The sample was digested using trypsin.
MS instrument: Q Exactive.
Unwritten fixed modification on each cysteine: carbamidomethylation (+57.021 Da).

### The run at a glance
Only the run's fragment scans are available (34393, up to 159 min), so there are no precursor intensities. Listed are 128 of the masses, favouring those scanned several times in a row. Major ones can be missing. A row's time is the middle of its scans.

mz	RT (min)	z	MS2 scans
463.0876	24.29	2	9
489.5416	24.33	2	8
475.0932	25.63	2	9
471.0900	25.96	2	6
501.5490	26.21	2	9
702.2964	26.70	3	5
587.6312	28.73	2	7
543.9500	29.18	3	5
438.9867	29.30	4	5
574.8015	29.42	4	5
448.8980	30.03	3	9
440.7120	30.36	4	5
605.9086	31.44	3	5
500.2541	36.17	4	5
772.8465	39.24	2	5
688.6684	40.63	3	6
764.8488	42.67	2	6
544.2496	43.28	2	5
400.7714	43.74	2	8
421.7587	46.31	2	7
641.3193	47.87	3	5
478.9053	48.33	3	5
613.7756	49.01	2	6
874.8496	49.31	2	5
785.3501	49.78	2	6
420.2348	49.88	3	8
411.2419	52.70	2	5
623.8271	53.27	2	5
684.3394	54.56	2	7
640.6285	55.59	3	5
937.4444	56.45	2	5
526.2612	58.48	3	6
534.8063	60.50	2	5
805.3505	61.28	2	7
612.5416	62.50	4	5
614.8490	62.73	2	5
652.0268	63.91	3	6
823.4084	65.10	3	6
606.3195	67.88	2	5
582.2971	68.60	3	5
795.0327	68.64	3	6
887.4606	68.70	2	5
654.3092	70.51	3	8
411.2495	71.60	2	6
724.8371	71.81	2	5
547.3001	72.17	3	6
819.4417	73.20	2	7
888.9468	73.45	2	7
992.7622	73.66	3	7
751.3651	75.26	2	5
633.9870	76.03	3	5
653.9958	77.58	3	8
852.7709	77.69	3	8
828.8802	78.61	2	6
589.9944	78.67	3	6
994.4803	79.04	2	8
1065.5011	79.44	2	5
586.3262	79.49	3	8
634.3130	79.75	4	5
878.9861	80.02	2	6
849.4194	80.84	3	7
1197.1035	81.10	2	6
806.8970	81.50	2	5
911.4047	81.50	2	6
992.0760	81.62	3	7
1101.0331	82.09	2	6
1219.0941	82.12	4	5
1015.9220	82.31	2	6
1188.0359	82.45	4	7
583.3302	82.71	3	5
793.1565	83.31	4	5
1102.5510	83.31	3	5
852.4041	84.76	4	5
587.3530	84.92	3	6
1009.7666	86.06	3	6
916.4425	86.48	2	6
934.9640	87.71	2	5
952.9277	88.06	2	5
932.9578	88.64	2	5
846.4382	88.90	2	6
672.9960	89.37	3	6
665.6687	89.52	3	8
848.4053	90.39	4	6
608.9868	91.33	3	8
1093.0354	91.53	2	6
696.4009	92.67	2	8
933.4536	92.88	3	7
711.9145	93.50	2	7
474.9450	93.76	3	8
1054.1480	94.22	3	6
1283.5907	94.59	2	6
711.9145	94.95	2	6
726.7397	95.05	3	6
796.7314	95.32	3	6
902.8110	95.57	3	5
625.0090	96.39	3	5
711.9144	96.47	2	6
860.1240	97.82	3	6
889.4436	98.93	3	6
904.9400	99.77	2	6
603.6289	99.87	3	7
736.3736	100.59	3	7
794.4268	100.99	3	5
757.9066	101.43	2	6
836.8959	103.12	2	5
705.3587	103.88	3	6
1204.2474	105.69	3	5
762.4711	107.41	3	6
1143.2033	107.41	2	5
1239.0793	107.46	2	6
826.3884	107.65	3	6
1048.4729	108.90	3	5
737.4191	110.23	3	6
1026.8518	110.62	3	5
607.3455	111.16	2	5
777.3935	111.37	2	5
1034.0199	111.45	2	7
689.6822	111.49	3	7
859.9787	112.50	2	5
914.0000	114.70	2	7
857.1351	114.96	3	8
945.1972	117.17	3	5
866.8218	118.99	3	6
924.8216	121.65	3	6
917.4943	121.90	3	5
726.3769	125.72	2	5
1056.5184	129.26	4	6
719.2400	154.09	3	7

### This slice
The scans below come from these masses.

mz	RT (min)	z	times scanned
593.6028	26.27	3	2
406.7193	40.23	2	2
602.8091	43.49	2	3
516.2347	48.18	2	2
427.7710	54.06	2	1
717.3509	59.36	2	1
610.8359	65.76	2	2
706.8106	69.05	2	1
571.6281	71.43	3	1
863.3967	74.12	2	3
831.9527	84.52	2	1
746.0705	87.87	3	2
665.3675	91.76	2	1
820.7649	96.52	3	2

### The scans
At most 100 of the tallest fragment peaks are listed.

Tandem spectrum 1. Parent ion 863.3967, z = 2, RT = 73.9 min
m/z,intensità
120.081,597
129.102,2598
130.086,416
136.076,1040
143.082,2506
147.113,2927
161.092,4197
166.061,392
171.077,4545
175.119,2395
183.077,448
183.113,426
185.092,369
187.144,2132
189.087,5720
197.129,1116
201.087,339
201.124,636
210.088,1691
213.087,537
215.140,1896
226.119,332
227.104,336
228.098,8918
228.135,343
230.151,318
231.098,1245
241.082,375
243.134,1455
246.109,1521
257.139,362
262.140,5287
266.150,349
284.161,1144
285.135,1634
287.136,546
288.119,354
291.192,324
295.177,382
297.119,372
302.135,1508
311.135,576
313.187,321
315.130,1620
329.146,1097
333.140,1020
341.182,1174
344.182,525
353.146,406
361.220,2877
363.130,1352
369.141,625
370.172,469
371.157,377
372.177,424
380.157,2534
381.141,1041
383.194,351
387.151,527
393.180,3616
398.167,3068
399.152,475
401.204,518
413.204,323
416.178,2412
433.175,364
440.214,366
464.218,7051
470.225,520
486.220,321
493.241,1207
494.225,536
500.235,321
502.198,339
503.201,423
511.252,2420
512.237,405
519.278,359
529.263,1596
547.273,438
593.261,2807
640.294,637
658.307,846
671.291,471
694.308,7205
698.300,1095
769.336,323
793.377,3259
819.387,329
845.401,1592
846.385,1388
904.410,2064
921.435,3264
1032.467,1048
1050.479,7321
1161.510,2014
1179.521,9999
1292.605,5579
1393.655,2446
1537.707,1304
Labelled peaks: 129.102 (y_1-H2O), 130.086 (y_1-NH3), 147.113 (y_1), 161.092 (a_2), 171.077 (b_2-H2O), 183.077 (internal EA-H2O), 183.113 (internal VT-H2O), 187.144 (internal TL-CO), 189.087 (b_2), 197.129 (internal TL-H2O), 201.087 (internal EA), 201.124 (internal VT), 213.087 (internal TE-H2O), 215.140 (internal TL), 228.098 (b_3-H2O), 228.135 (internal QV), 231.098 (internal TE), 243.134 (internal LE), 246.109 (b_3), 262.140 (y_2), 302.135 (internal TEA), 315.130 (b_4-H2O), 333.140 (b_4), 344.182 (internal TLE), 369.141 (internal EEQ-H2O), 372.177 (internal LEE), 387.151 (internal EEQ), 393.180 (y_3), 401.204 (internal VTEA), 416.178 (b_5-H2O), 433.175 (internal TEAM), 464.218 (y_4), 486.220 (internal EEQV), 500.235 (internal LEEQ), 519.278 (a_6), 529.263 (b_6-H2O), 547.273 (b_6), 593.261 (y_5), 658.307 (b_7-H2O), 694.308 (y_6), 793.377 (y_7), 904.410 (y_8-NH3), 921.435 (y_8), 1050.479 (y_9), 1161.510 (y_10-H2O), 1179.521 (y_10), 1292.605 (y_11), 1393.655 (y_12), 1537.707 (y_14)
Peptide matches:
#1 STGSTLEEQVTEAMDK [near certain]

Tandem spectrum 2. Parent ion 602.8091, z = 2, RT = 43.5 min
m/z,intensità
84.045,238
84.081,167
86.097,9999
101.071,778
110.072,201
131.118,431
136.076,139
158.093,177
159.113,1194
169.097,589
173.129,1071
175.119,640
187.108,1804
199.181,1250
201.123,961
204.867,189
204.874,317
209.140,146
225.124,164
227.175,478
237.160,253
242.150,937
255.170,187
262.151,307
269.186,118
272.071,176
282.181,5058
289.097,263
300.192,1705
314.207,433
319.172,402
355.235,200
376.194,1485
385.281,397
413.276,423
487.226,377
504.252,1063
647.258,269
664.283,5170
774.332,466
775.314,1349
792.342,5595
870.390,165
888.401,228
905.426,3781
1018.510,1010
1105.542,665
Labelled peaks: 84.045 (imm Q-NH3), 86.097 (imm L/I), 101.071 (imm Q), 158.093 (y_1-NH3), 159.113 (a_2), 169.097 (b_2-H2O), 173.129 (internal SL-CO), 175.119 (y_1), 187.108 (b_2), 199.181 (internal LL-CO), 201.123 (internal SL), 227.175 (internal LL), 242.150 (internal LQ), 262.151 (y_2), 282.181 (b_3-H2O), 289.097 (internal QC), 300.192 (b_3), 314.207 (internal SLL), 319.172 (y_3), 355.235 (internal LLQ), 376.194 (y_4), 385.281 (a_4), 413.276 (b_4), 487.226 (y_5-NH3), 504.252 (y_5), 647.258 (y_6-NH3), 664.283 (y_6), 774.332 (y_7-H2O), 775.314 (y_7-NH3), 792.342 (y_7), 888.401 (y_8-NH3), 905.426 (y_8), 1018.510 (y_9), 1105.542 (y_10)
Peptide matches:
#1 VSLLQCQGGSR [near certain]

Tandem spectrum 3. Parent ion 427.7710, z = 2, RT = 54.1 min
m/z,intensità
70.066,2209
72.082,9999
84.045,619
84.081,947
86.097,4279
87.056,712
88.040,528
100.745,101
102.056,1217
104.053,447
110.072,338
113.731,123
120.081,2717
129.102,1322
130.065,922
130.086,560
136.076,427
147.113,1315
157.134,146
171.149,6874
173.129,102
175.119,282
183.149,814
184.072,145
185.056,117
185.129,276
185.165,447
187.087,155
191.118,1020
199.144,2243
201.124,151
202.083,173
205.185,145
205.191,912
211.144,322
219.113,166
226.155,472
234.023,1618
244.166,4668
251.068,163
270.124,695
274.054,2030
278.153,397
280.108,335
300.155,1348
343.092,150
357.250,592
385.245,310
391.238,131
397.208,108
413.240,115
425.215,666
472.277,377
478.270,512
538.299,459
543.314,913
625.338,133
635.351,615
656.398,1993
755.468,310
Labelled peaks: 70.066 (imm P), 72.082 (imm V), 84.081 (imm K-NH3), 86.097 (imm L/I), 88.040 (imm D), 129.102 (y_1-H2O), 130.086 (y_1-NH3), 147.113 (y_1), 157.134 (internal IA-CO), 171.149 (a_2), 183.149 (internal LP-CO), 185.129 (internal IA), 199.144 (b_2), 211.144 (internal LP), 226.155 (y_2-H2O), 244.166 (y_2), 300.155 (internal IAD), 357.250 (y_3), 397.208 (internal ADLP), 413.240 (internal IADL), 472.277 (y_4), 543.314 (y_5), 656.398 (y_6), 755.468 (y_7)
Peptide matches:
#1 VVIADLPK [near certain]

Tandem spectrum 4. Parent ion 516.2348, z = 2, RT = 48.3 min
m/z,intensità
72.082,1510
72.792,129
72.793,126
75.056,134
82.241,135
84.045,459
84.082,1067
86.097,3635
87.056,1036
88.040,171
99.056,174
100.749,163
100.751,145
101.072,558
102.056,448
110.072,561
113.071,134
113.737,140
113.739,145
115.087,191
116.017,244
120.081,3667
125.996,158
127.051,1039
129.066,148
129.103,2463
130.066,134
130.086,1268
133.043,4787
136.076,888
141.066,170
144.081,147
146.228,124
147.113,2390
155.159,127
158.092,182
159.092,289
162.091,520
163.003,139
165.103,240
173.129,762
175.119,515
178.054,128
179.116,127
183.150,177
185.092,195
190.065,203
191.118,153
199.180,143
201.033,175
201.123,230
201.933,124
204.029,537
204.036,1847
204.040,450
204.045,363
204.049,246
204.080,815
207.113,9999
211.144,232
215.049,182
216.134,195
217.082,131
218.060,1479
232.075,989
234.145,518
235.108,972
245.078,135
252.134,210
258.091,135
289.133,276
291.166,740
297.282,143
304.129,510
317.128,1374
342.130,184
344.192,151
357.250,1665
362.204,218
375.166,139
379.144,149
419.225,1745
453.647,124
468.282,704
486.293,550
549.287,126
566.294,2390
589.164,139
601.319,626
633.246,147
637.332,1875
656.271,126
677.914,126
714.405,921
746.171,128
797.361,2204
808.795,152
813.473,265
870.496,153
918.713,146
Labelled peaks: 84.082 (imm K-NH3), 101.072 (internal GA-CO), 120.081 (imm F), 129.066 (internal GA), 129.103 (y_1-H2O), 130.086 (y_1-NH3), 133.043 (imm C(cam)), 147.113 (y_1), 204.080 (internal CA-CO), 207.113 (a_2), 216.134 (y_2-H2O), 232.075 (internal CA), 234.145 (y_2), 235.108 (b_2), 291.166 (y_3), 344.192 (y_4-H2O), 362.204 (y_4), 379.144 (internal FCA), 419.225 (y_5), 566.294 (y_6), 637.332 (y_7), 797.361 (y_8)
Peptide matches:
#1 SFCAFGAGSK [near certain]

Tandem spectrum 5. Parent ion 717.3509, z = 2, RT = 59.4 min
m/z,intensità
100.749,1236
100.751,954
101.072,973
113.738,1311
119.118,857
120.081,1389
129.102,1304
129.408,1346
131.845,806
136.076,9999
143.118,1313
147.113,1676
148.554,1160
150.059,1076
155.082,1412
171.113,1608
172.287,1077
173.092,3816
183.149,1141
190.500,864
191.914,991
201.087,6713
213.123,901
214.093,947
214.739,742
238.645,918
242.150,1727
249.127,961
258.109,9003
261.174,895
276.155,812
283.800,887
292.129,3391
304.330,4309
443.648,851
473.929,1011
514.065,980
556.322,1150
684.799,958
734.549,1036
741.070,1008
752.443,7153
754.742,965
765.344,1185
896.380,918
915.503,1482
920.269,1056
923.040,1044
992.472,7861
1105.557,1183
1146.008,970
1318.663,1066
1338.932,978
Labelled peaks: 129.102 (y_1-H2O), 147.113 (y_1), 173.092 (a_2), 201.087 (b_2), 242.150 (internal GAL), 258.109 (b_3), 276.155 (y_2), 765.344 (y_6), 992.472 (y_9), 1105.557 (y_10)
Peptide matches:
#1 AEGALGAVDCTLEK [very likely]

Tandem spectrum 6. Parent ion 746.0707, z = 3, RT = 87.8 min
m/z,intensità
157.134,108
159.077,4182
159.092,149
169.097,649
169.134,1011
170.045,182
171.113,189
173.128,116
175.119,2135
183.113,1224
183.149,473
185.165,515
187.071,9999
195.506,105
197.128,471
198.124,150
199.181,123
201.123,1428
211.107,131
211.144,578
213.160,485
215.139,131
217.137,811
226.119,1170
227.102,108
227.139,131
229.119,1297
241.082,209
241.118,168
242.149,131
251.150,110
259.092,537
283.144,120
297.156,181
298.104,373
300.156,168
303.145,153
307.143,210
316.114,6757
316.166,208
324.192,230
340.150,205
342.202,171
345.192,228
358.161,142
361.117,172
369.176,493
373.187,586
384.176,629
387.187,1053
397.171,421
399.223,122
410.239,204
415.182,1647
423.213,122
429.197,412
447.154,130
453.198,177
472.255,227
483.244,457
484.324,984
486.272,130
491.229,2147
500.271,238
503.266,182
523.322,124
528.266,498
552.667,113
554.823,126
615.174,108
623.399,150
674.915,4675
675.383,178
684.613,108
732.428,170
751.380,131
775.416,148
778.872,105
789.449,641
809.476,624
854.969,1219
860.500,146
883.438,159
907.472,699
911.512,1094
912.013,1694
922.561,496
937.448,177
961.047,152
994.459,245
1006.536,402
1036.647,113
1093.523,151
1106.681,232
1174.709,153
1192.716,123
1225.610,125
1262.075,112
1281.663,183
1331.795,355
Labelled peaks: 159.077 (a_2), 159.092 (imm W), 169.134 (internal PV-CO), 175.119 (y_1), 185.165 (internal VL-CO), 187.071 (b_2), 197.128 (internal PV), 198.124 (internal PQ-CO), 201.123 (internal EV-CO), 211.107 (internal EV-H2O), 213.160 (internal VL), 226.119 (internal PQ), 229.119 (internal EV), 241.082 (internal EE-H2O), 259.092 (internal EE), 297.156 (internal PQA), 298.104 (b_3-H2O), 316.114 (b_3), 324.192 (internal EVL-H2O), 340.150 (internal EEV-H2O), 342.202 (internal EVL), 358.161 (internal EEV), 361.117 (internal MND), 387.187 (a_4), 397.171 (b_4-H2O), 410.239 (internal PQAI), 415.182 (b_4), 484.324 (y_4), 500.271 (a_5), 523.322 (internal PQAII), 528.266 (b_5), 623.399 (y_5-NH3), 674.915 (y_11 2+), 732.428 (y_12 2+), 789.449 (y_13 2+), 809.476 (y_6-NH3), 854.969 (y_14 2+), 911.512 (y_15 2+), 912.013 (y_15 2+ M+1), 922.561 (y_7-NH3), 961.047 (y_16 2+), 1106.681 (y_9-NH3), 1331.795 (y_11-NH3)
Peptide matches:
#1 GEEVLMNDPQAIIWRPVLR [near certain]

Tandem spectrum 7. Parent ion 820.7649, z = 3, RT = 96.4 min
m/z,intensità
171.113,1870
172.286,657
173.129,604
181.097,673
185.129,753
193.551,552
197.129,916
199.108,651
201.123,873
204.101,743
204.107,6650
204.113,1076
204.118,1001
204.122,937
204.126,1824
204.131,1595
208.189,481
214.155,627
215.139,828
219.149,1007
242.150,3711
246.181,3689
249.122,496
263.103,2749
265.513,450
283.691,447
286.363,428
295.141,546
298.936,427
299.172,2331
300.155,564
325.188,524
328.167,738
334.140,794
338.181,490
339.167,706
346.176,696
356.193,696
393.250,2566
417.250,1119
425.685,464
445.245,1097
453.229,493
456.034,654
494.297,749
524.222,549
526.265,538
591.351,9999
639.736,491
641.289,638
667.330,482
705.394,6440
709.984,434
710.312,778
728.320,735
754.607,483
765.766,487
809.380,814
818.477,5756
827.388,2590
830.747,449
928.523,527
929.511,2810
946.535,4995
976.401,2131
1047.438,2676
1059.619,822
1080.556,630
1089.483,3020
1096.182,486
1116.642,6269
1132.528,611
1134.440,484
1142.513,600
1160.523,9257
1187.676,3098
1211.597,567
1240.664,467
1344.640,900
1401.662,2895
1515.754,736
Labelled peaks: 171.113 (internal GI), 173.129 (a_2), 181.097 (internal PT-H2O), 185.129 (internal AL), 197.129 (y_3 2+), 199.108 (internal PT), 201.123 (b_2), 214.155 (internal IQ-CO), 242.150 (internal IQ), 246.181 (y_2), 249.122 (internal TF), 263.103 (internal FD), 299.172 (internal GIQ), 300.155 (internal DAL), 325.188 (internal LNP), 328.167 (internal PTF-H2O), 334.140 (internal FDA), 346.176 (internal PTF), 356.193 (internal QLN), 393.250 (y_3), 445.245 (internal PTFV), 494.297 (y_4), 591.351 (y_5), 641.289 (b_6), 705.394 (y_6), 710.312 (b_7-H2O), 728.320 (b_7), 809.380 (b_8-H2O), 818.477 (y_7), 827.388 (b_8), 928.523 (y_8-H2O), 929.511 (y_8-NH3), 946.535 (y_8), 1059.619 (y_9), 1089.483 (b_10), 1116.642 (y_10), 1132.528 (a_11), 1142.513 (b_11-H2O), 1160.523 (b_11), 1187.676 (y_11), 1344.640 (b_13), 1401.662 (b_14)
Peptide matches:
#1 ISDTHSSVFDALAGIQLNPTFVK [near certain]

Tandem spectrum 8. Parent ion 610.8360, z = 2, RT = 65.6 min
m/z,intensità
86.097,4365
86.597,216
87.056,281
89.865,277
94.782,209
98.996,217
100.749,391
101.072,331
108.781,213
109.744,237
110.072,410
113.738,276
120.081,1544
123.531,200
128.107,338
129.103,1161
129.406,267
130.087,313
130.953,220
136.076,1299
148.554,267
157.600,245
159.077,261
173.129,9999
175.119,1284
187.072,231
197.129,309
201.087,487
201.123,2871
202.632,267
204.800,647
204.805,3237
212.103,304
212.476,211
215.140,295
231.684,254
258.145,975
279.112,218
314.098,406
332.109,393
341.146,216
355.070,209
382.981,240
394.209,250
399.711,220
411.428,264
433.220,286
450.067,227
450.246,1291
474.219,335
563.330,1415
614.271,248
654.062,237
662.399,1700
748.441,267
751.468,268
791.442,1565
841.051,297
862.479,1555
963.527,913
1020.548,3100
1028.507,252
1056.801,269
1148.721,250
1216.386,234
Labelled peaks: 86.097 (imm L/I), 101.072 (imm Q), 120.081 (imm F), 159.077 (internal GT), 173.129 (a_2), 175.119 (y_1), 201.087 (internal AE), 201.123 (b_2), 258.145 (b_3), 433.220 (y_3-NH3), 450.246 (y_3), 563.330 (y_4), 662.399 (y_5), 791.442 (y_6), 862.479 (y_7), 963.527 (y_8), 1020.548 (y_9)
Peptide matches:
#1 SLGTAEVIFQR [near certain]

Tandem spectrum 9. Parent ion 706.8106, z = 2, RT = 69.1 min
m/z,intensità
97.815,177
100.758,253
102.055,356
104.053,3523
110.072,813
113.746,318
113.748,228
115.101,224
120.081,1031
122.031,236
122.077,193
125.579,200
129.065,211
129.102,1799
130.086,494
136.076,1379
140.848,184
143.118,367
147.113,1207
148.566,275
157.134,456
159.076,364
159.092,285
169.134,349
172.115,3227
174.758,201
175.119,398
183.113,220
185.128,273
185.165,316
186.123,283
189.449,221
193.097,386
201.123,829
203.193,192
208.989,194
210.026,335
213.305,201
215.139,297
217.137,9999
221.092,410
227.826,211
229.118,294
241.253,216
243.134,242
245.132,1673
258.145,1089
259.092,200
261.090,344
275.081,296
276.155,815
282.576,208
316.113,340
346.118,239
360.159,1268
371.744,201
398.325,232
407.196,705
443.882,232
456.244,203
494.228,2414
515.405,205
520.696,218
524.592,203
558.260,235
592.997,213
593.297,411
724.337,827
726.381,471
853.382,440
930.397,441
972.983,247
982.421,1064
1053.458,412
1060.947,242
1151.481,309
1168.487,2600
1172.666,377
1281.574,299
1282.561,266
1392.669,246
Labelled peaks: 102.055 (imm E), 104.053 (imm M), 129.102 (y_1-H2O), 130.086 (y_1-NH3), 147.113 (y_1), 201.123 (internal LD-CO), 217.137 (a_2), 229.118 (internal LD), 245.132 (b_2), 258.145 (y_2-H2O), 259.092 (internal EE), 261.090 (internal EM), 276.155 (y_2), 316.113 (internal DAE), 360.159 (b_3), 407.196 (y_3), 494.228 (y_4), 593.297 (y_5), 724.337 (y_6), 853.382 (y_7), 982.421 (y_8), 1053.458 (y_9), 1168.487 (y_10), 1281.574 (y_11)
Peptide matches:
#1 MLDAEEMVSMEK [near certain]

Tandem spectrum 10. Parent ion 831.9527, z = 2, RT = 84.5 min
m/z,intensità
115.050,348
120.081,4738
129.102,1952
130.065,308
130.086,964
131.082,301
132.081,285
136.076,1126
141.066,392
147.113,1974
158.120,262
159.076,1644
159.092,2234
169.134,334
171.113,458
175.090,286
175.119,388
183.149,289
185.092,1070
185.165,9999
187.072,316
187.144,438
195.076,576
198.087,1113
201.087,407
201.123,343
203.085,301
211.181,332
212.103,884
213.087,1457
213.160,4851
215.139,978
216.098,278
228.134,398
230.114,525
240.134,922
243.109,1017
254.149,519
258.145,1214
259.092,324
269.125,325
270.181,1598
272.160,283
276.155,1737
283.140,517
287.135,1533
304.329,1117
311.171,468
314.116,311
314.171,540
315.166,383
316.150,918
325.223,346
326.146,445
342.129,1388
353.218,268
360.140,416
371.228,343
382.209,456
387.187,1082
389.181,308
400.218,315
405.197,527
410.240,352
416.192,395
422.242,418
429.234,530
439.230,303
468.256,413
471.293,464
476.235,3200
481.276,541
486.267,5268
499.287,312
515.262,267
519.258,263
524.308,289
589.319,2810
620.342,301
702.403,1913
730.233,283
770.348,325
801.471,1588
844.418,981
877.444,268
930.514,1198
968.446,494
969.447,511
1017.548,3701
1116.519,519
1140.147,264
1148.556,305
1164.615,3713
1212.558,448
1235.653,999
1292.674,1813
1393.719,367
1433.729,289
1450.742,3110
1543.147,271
Labelled peaks: 120.081 (imm F), 129.102 (y_1-H2O), 130.086 (y_1-NH3), 131.082 (internal GT-CO), 141.066 (internal GT-H2O), 147.113 (y_1), 159.076 (internal GT), 171.113 (internal LG), 185.165 (a_2), 198.087 (internal GTG-H2O), 201.087 (internal AE), 212.103 (internal TGA-H2O), 213.160 (b_2), 216.098 (internal GTG), 230.114 (internal TGA), 254.149 (internal LGT-H2O), 258.145 (y_2-H2O), 259.092 (internal EE), 270.181 (b_3), 272.160 (internal LGT), 276.155 (y_2), 287.135 (internal GTGA), 314.171 (internal LAE), 316.150 (internal SEV), 353.218 (b_4-H2O), 371.228 (b_4), 387.187 (y_3-H2O), 405.197 (y_3), 410.240 (b_5-H2O), 429.234 (internal SEVI), 471.293 (a_6), 476.235 (y_4), 481.276 (b_6-H2O), 499.287 (b_6), 589.319 (y_5), 702.403 (y_6), 801.471 (y_7), 844.418 (b_9-H2O), 930.514 (y_8), 1017.548 (y_9), 1164.615 (y_10), 1235.653 (y_11), 1292.674 (y_12), 1393.719 (y_13), 1450.742 (y_14)
Peptide matches:
#1 VLGTGAFSEVILAEEK [near certain]

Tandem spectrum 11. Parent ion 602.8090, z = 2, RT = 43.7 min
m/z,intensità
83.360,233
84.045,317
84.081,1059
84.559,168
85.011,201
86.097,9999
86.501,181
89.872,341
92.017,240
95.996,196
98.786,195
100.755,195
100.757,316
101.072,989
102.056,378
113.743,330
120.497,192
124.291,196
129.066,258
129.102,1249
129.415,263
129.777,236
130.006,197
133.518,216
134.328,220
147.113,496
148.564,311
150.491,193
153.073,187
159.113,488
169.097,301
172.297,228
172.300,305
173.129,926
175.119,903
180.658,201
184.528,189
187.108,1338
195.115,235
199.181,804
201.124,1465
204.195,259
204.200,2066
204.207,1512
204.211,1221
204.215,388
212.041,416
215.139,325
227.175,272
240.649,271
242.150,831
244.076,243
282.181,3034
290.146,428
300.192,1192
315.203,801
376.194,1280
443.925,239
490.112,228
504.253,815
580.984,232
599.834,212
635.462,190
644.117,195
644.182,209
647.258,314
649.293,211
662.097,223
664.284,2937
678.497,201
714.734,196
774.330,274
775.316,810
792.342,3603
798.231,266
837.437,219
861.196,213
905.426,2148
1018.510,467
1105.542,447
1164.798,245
Same precursor as scan 2 and at about the same time. The peaks in common include that scan's y_1, y_4, y_5, y_6, y_7, y_8, y_9 and y_10.
Labelled peaks: 84.045 (imm Q-NH3), 86.097 (imm L/I), 101.072 (imm Q), 159.113 (a_2), 169.097 (b_2-H2O), 173.129 (internal SL-CO), 175.119 (y_1), 187.108 (b_2), 199.181 (internal LL-CO), 201.124 (internal SL), 227.175 (internal LL), 242.150 (internal LQ), 282.181 (b_3-H2O), 300.192 (b_3), 376.194 (y_4), 504.253 (y_5), 647.258 (y_6-NH3), 664.284 (y_6), 774.330 (y_7-H2O), 775.316 (y_7-NH3), 792.342 (y_7), 905.426 (y_8), 1018.510 (y_9), 1105.542 (y_10)
Peptide matches:
#1 VSLLQCQGGSR [near certain]

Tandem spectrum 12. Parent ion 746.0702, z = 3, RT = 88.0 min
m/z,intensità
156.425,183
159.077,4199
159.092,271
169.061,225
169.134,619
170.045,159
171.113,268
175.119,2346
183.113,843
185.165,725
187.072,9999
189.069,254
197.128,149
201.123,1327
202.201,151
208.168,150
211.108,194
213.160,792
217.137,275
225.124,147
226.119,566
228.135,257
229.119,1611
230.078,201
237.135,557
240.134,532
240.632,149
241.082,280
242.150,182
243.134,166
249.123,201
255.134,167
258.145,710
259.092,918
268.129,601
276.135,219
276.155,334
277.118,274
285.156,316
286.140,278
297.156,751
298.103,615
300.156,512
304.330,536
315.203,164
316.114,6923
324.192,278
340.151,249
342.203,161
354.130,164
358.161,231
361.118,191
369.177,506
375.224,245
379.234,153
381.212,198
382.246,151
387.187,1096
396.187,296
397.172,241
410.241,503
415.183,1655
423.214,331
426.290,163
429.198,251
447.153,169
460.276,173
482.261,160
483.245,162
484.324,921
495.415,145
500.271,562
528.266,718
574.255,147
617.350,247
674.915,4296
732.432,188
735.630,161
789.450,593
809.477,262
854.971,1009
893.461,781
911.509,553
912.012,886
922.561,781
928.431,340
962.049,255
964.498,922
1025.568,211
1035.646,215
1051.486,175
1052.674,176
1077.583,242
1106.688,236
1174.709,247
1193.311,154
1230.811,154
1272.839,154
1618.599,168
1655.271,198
The same precursor as scan 6 and at about the same time. Recurring here: scan 6's b_5, y_1, y_4, y_11 2+, y_12 2+, y_13 2+, y_14 2+ and y_15 2+.
Labelled peaks: 159.077 (a_2), 159.092 (imm W), 169.061 (b_2-H2O), 169.134 (internal PV-CO), 175.119 (y_1), 185.165 (internal VL-CO), 187.072 (b_2), 197.128 (internal PV), 201.123 (internal EV-CO), 211.108 (internal EV-H2O), 213.160 (internal VL), 226.119 (internal PQ), 229.119 (internal EV), 230.078 (internal ND), 241.082 (internal EE-H2O), 259.092 (internal EE), 297.156 (internal PQA), 298.103 (b_3-H2O), 316.114 (b_3), 324.192 (internal EVL-H2O), 340.151 (internal EEV-H2O), 342.203 (internal EVL), 358.161 (internal EEV), 361.118 (internal MND), 387.187 (a_4), 397.172 (b_4-H2O), 410.241 (internal PQAI), 415.183 (b_4), 484.324 (y_4), 500.271 (a_5), 528.266 (b_5), 674.915 (y_11 2+), 732.432 (y_12 2+), 789.450 (y_13 2+), 809.477 (y_6-NH3), 854.971 (y_14 2+), 911.509 (y_15 2+), 912.012 (y_15 2+ M+1), 922.561 (y_7-NH3), 1025.568 (y_17 2+), 1035.646 (y_8-NH3), 1052.674 (y_8), 1106.688 (y_9-NH3)
Peptide matches:
#1 GEEVLMNDPQAIIWRPVLR [near certain]

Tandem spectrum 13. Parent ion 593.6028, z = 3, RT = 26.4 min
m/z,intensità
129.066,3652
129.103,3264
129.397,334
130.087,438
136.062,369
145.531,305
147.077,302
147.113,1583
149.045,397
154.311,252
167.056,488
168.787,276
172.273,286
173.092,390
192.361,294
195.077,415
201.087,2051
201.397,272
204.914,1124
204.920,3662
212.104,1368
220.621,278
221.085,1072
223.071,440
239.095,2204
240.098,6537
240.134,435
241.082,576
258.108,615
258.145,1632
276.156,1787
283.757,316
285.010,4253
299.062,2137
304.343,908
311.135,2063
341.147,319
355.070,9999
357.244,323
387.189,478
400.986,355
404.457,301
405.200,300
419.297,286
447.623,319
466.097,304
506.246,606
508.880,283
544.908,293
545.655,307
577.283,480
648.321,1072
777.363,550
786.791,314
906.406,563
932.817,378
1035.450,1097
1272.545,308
Labelled peaks: 129.103 (y_1-H2O), 130.087 (y_1-NH3), 147.113 (y_1), 240.098 (b_2-H2O), 241.082 (b_2-NH3), 258.108 (b_2), 258.145 (y_2-H2O), 276.156 (y_2), 311.135 (b_3-H2O), 387.189 (y_3-H2O), 405.200 (y_3), 506.246 (y_4), 577.283 (y_5), 648.321 (y_6), 777.363 (y_7), 906.406 (y_8), 1035.450 (y_9)
Peptide matches:
#1 EQAEGTKEEEAATEEK [near certain]

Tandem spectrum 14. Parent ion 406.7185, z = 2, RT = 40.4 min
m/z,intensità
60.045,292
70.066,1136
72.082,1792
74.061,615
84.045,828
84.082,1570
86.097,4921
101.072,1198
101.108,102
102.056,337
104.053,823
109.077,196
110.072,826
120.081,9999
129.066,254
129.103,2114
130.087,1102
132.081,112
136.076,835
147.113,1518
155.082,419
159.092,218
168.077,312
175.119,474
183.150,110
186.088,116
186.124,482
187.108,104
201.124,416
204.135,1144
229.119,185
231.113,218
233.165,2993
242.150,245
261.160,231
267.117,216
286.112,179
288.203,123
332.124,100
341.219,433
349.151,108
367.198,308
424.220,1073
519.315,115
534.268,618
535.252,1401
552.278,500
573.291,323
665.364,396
Labelled peaks: 84.045 (imm Q-NH3), 84.082 (imm K-NH3), 86.097 (imm L/I), 101.072 (imm Q), 101.108 (imm K), 120.081 (imm F), 129.103 (y_1-H2O), 130.087 (y_1-NH3), 136.076 (imm Y), 147.113 (y_1), 186.088 (internal QG), 186.124 (y_2-H2O), 187.108 (y_2-NH3), 204.135 (y_2), 233.165 (a_2), 242.150 (internal LQ), 261.160 (b_2), 349.151 (internal QGY), 367.198 (y_3), 424.220 (y_4), 535.252 (y_5-NH3), 552.278 (y_5), 665.364 (y_6)
Peptide matches:
#1 FLQGYGK [near certain]

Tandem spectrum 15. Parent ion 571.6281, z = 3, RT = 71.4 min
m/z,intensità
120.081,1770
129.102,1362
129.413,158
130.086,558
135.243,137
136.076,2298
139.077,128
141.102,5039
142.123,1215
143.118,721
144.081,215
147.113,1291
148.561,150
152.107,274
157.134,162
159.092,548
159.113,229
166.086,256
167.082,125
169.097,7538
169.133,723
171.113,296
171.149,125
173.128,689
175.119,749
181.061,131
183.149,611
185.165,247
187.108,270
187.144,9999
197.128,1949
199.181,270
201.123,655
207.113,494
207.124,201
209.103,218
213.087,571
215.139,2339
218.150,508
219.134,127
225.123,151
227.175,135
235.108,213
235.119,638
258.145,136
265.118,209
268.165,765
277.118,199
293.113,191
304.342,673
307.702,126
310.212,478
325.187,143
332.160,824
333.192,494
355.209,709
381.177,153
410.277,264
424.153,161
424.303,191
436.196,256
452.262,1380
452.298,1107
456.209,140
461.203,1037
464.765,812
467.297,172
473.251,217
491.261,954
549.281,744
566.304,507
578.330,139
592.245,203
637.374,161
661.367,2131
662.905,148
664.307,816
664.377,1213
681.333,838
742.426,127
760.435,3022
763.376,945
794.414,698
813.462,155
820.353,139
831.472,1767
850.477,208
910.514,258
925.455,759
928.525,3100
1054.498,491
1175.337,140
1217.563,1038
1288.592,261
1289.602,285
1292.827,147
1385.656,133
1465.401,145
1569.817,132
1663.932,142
Labelled peaks: 129.102 (y_1-H2O), 130.086 (y_1-NH3), 136.076 (imm Y), 147.113 (y_1), 187.144 (a_2), 197.128 (b_2-H2O), 201.123 (y_2-NH3), 215.139 (b_2), 218.150 (y_2), 310.212 (b_3-H2O), 332.160 (y_6-H2O 2+), 355.209 (y_3), 424.153 (internal YEM), 452.262 (y_4), 461.203 (internal PAYE), 549.281 (y_5-NH3), 566.304 (y_5), 592.245 (internal PAYEM), 664.307 (y_6-NH3), 681.333 (y_6), 794.414 (y_7), 925.455 (y_8), 1054.498 (y_9), 1217.563 (y_10), 1288.592 (y_11), 1289.602 (y_11 M+1), 1385.656 (y_12)
Peptide matches:
#1 LTIPAYEMLDNPHAK [near certain]

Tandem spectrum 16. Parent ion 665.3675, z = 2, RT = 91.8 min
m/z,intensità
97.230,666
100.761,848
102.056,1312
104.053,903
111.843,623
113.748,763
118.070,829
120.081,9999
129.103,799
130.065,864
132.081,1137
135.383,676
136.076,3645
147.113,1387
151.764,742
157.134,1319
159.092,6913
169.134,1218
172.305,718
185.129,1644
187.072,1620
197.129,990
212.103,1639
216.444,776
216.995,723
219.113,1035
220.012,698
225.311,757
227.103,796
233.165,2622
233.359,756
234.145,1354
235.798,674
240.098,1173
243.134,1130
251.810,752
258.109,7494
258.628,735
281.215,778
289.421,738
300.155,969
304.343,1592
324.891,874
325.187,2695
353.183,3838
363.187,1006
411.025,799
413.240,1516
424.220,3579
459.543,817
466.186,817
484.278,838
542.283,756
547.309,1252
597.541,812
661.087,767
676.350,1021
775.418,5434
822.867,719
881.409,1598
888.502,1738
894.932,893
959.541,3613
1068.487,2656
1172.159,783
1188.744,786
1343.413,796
Labelled peaks: 102.056 (a_1), 129.103 (y_1-H2O), 147.113 (y_1), 187.072 (b_2), 234.145 (y_2), 240.098 (b_3-H2O), 258.109 (b_3), 300.155 (internal VEA), 353.183 (b_4-H2O), 363.187 (y_3), 413.240 (internal AIVE), 424.220 (b_5-H2O), 547.309 (y_5), 676.350 (y_6), 775.418 (y_7), 888.502 (y_8), 959.541 (y_9)
Peptide matches:
#1 EGALAIVEALESK [near certain]

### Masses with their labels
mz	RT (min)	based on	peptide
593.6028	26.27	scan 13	EQAEGTKEEEAATEEK
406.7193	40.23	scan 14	FLQGYGK
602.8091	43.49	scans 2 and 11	VSLLQCQGGSR
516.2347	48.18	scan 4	SFCAFGAGSK
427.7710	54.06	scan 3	VVIADLPK
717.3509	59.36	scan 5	AEGALGAVDCTLEK
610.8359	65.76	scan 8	SLGTAEVIFQR
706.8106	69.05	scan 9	MLDAEEMVSMEK
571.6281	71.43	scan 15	LTIPAYEMLDNPHAK
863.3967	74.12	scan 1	STGSTLEEQVTEAMDK
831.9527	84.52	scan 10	VLGTGAFSEVILAEEK
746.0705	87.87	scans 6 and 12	GEEVLMNDPQAIIWRPVLR
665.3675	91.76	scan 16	EGALAIVEALESK
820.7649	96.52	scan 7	ISDTHSSVFDALAGIQLNPTFVK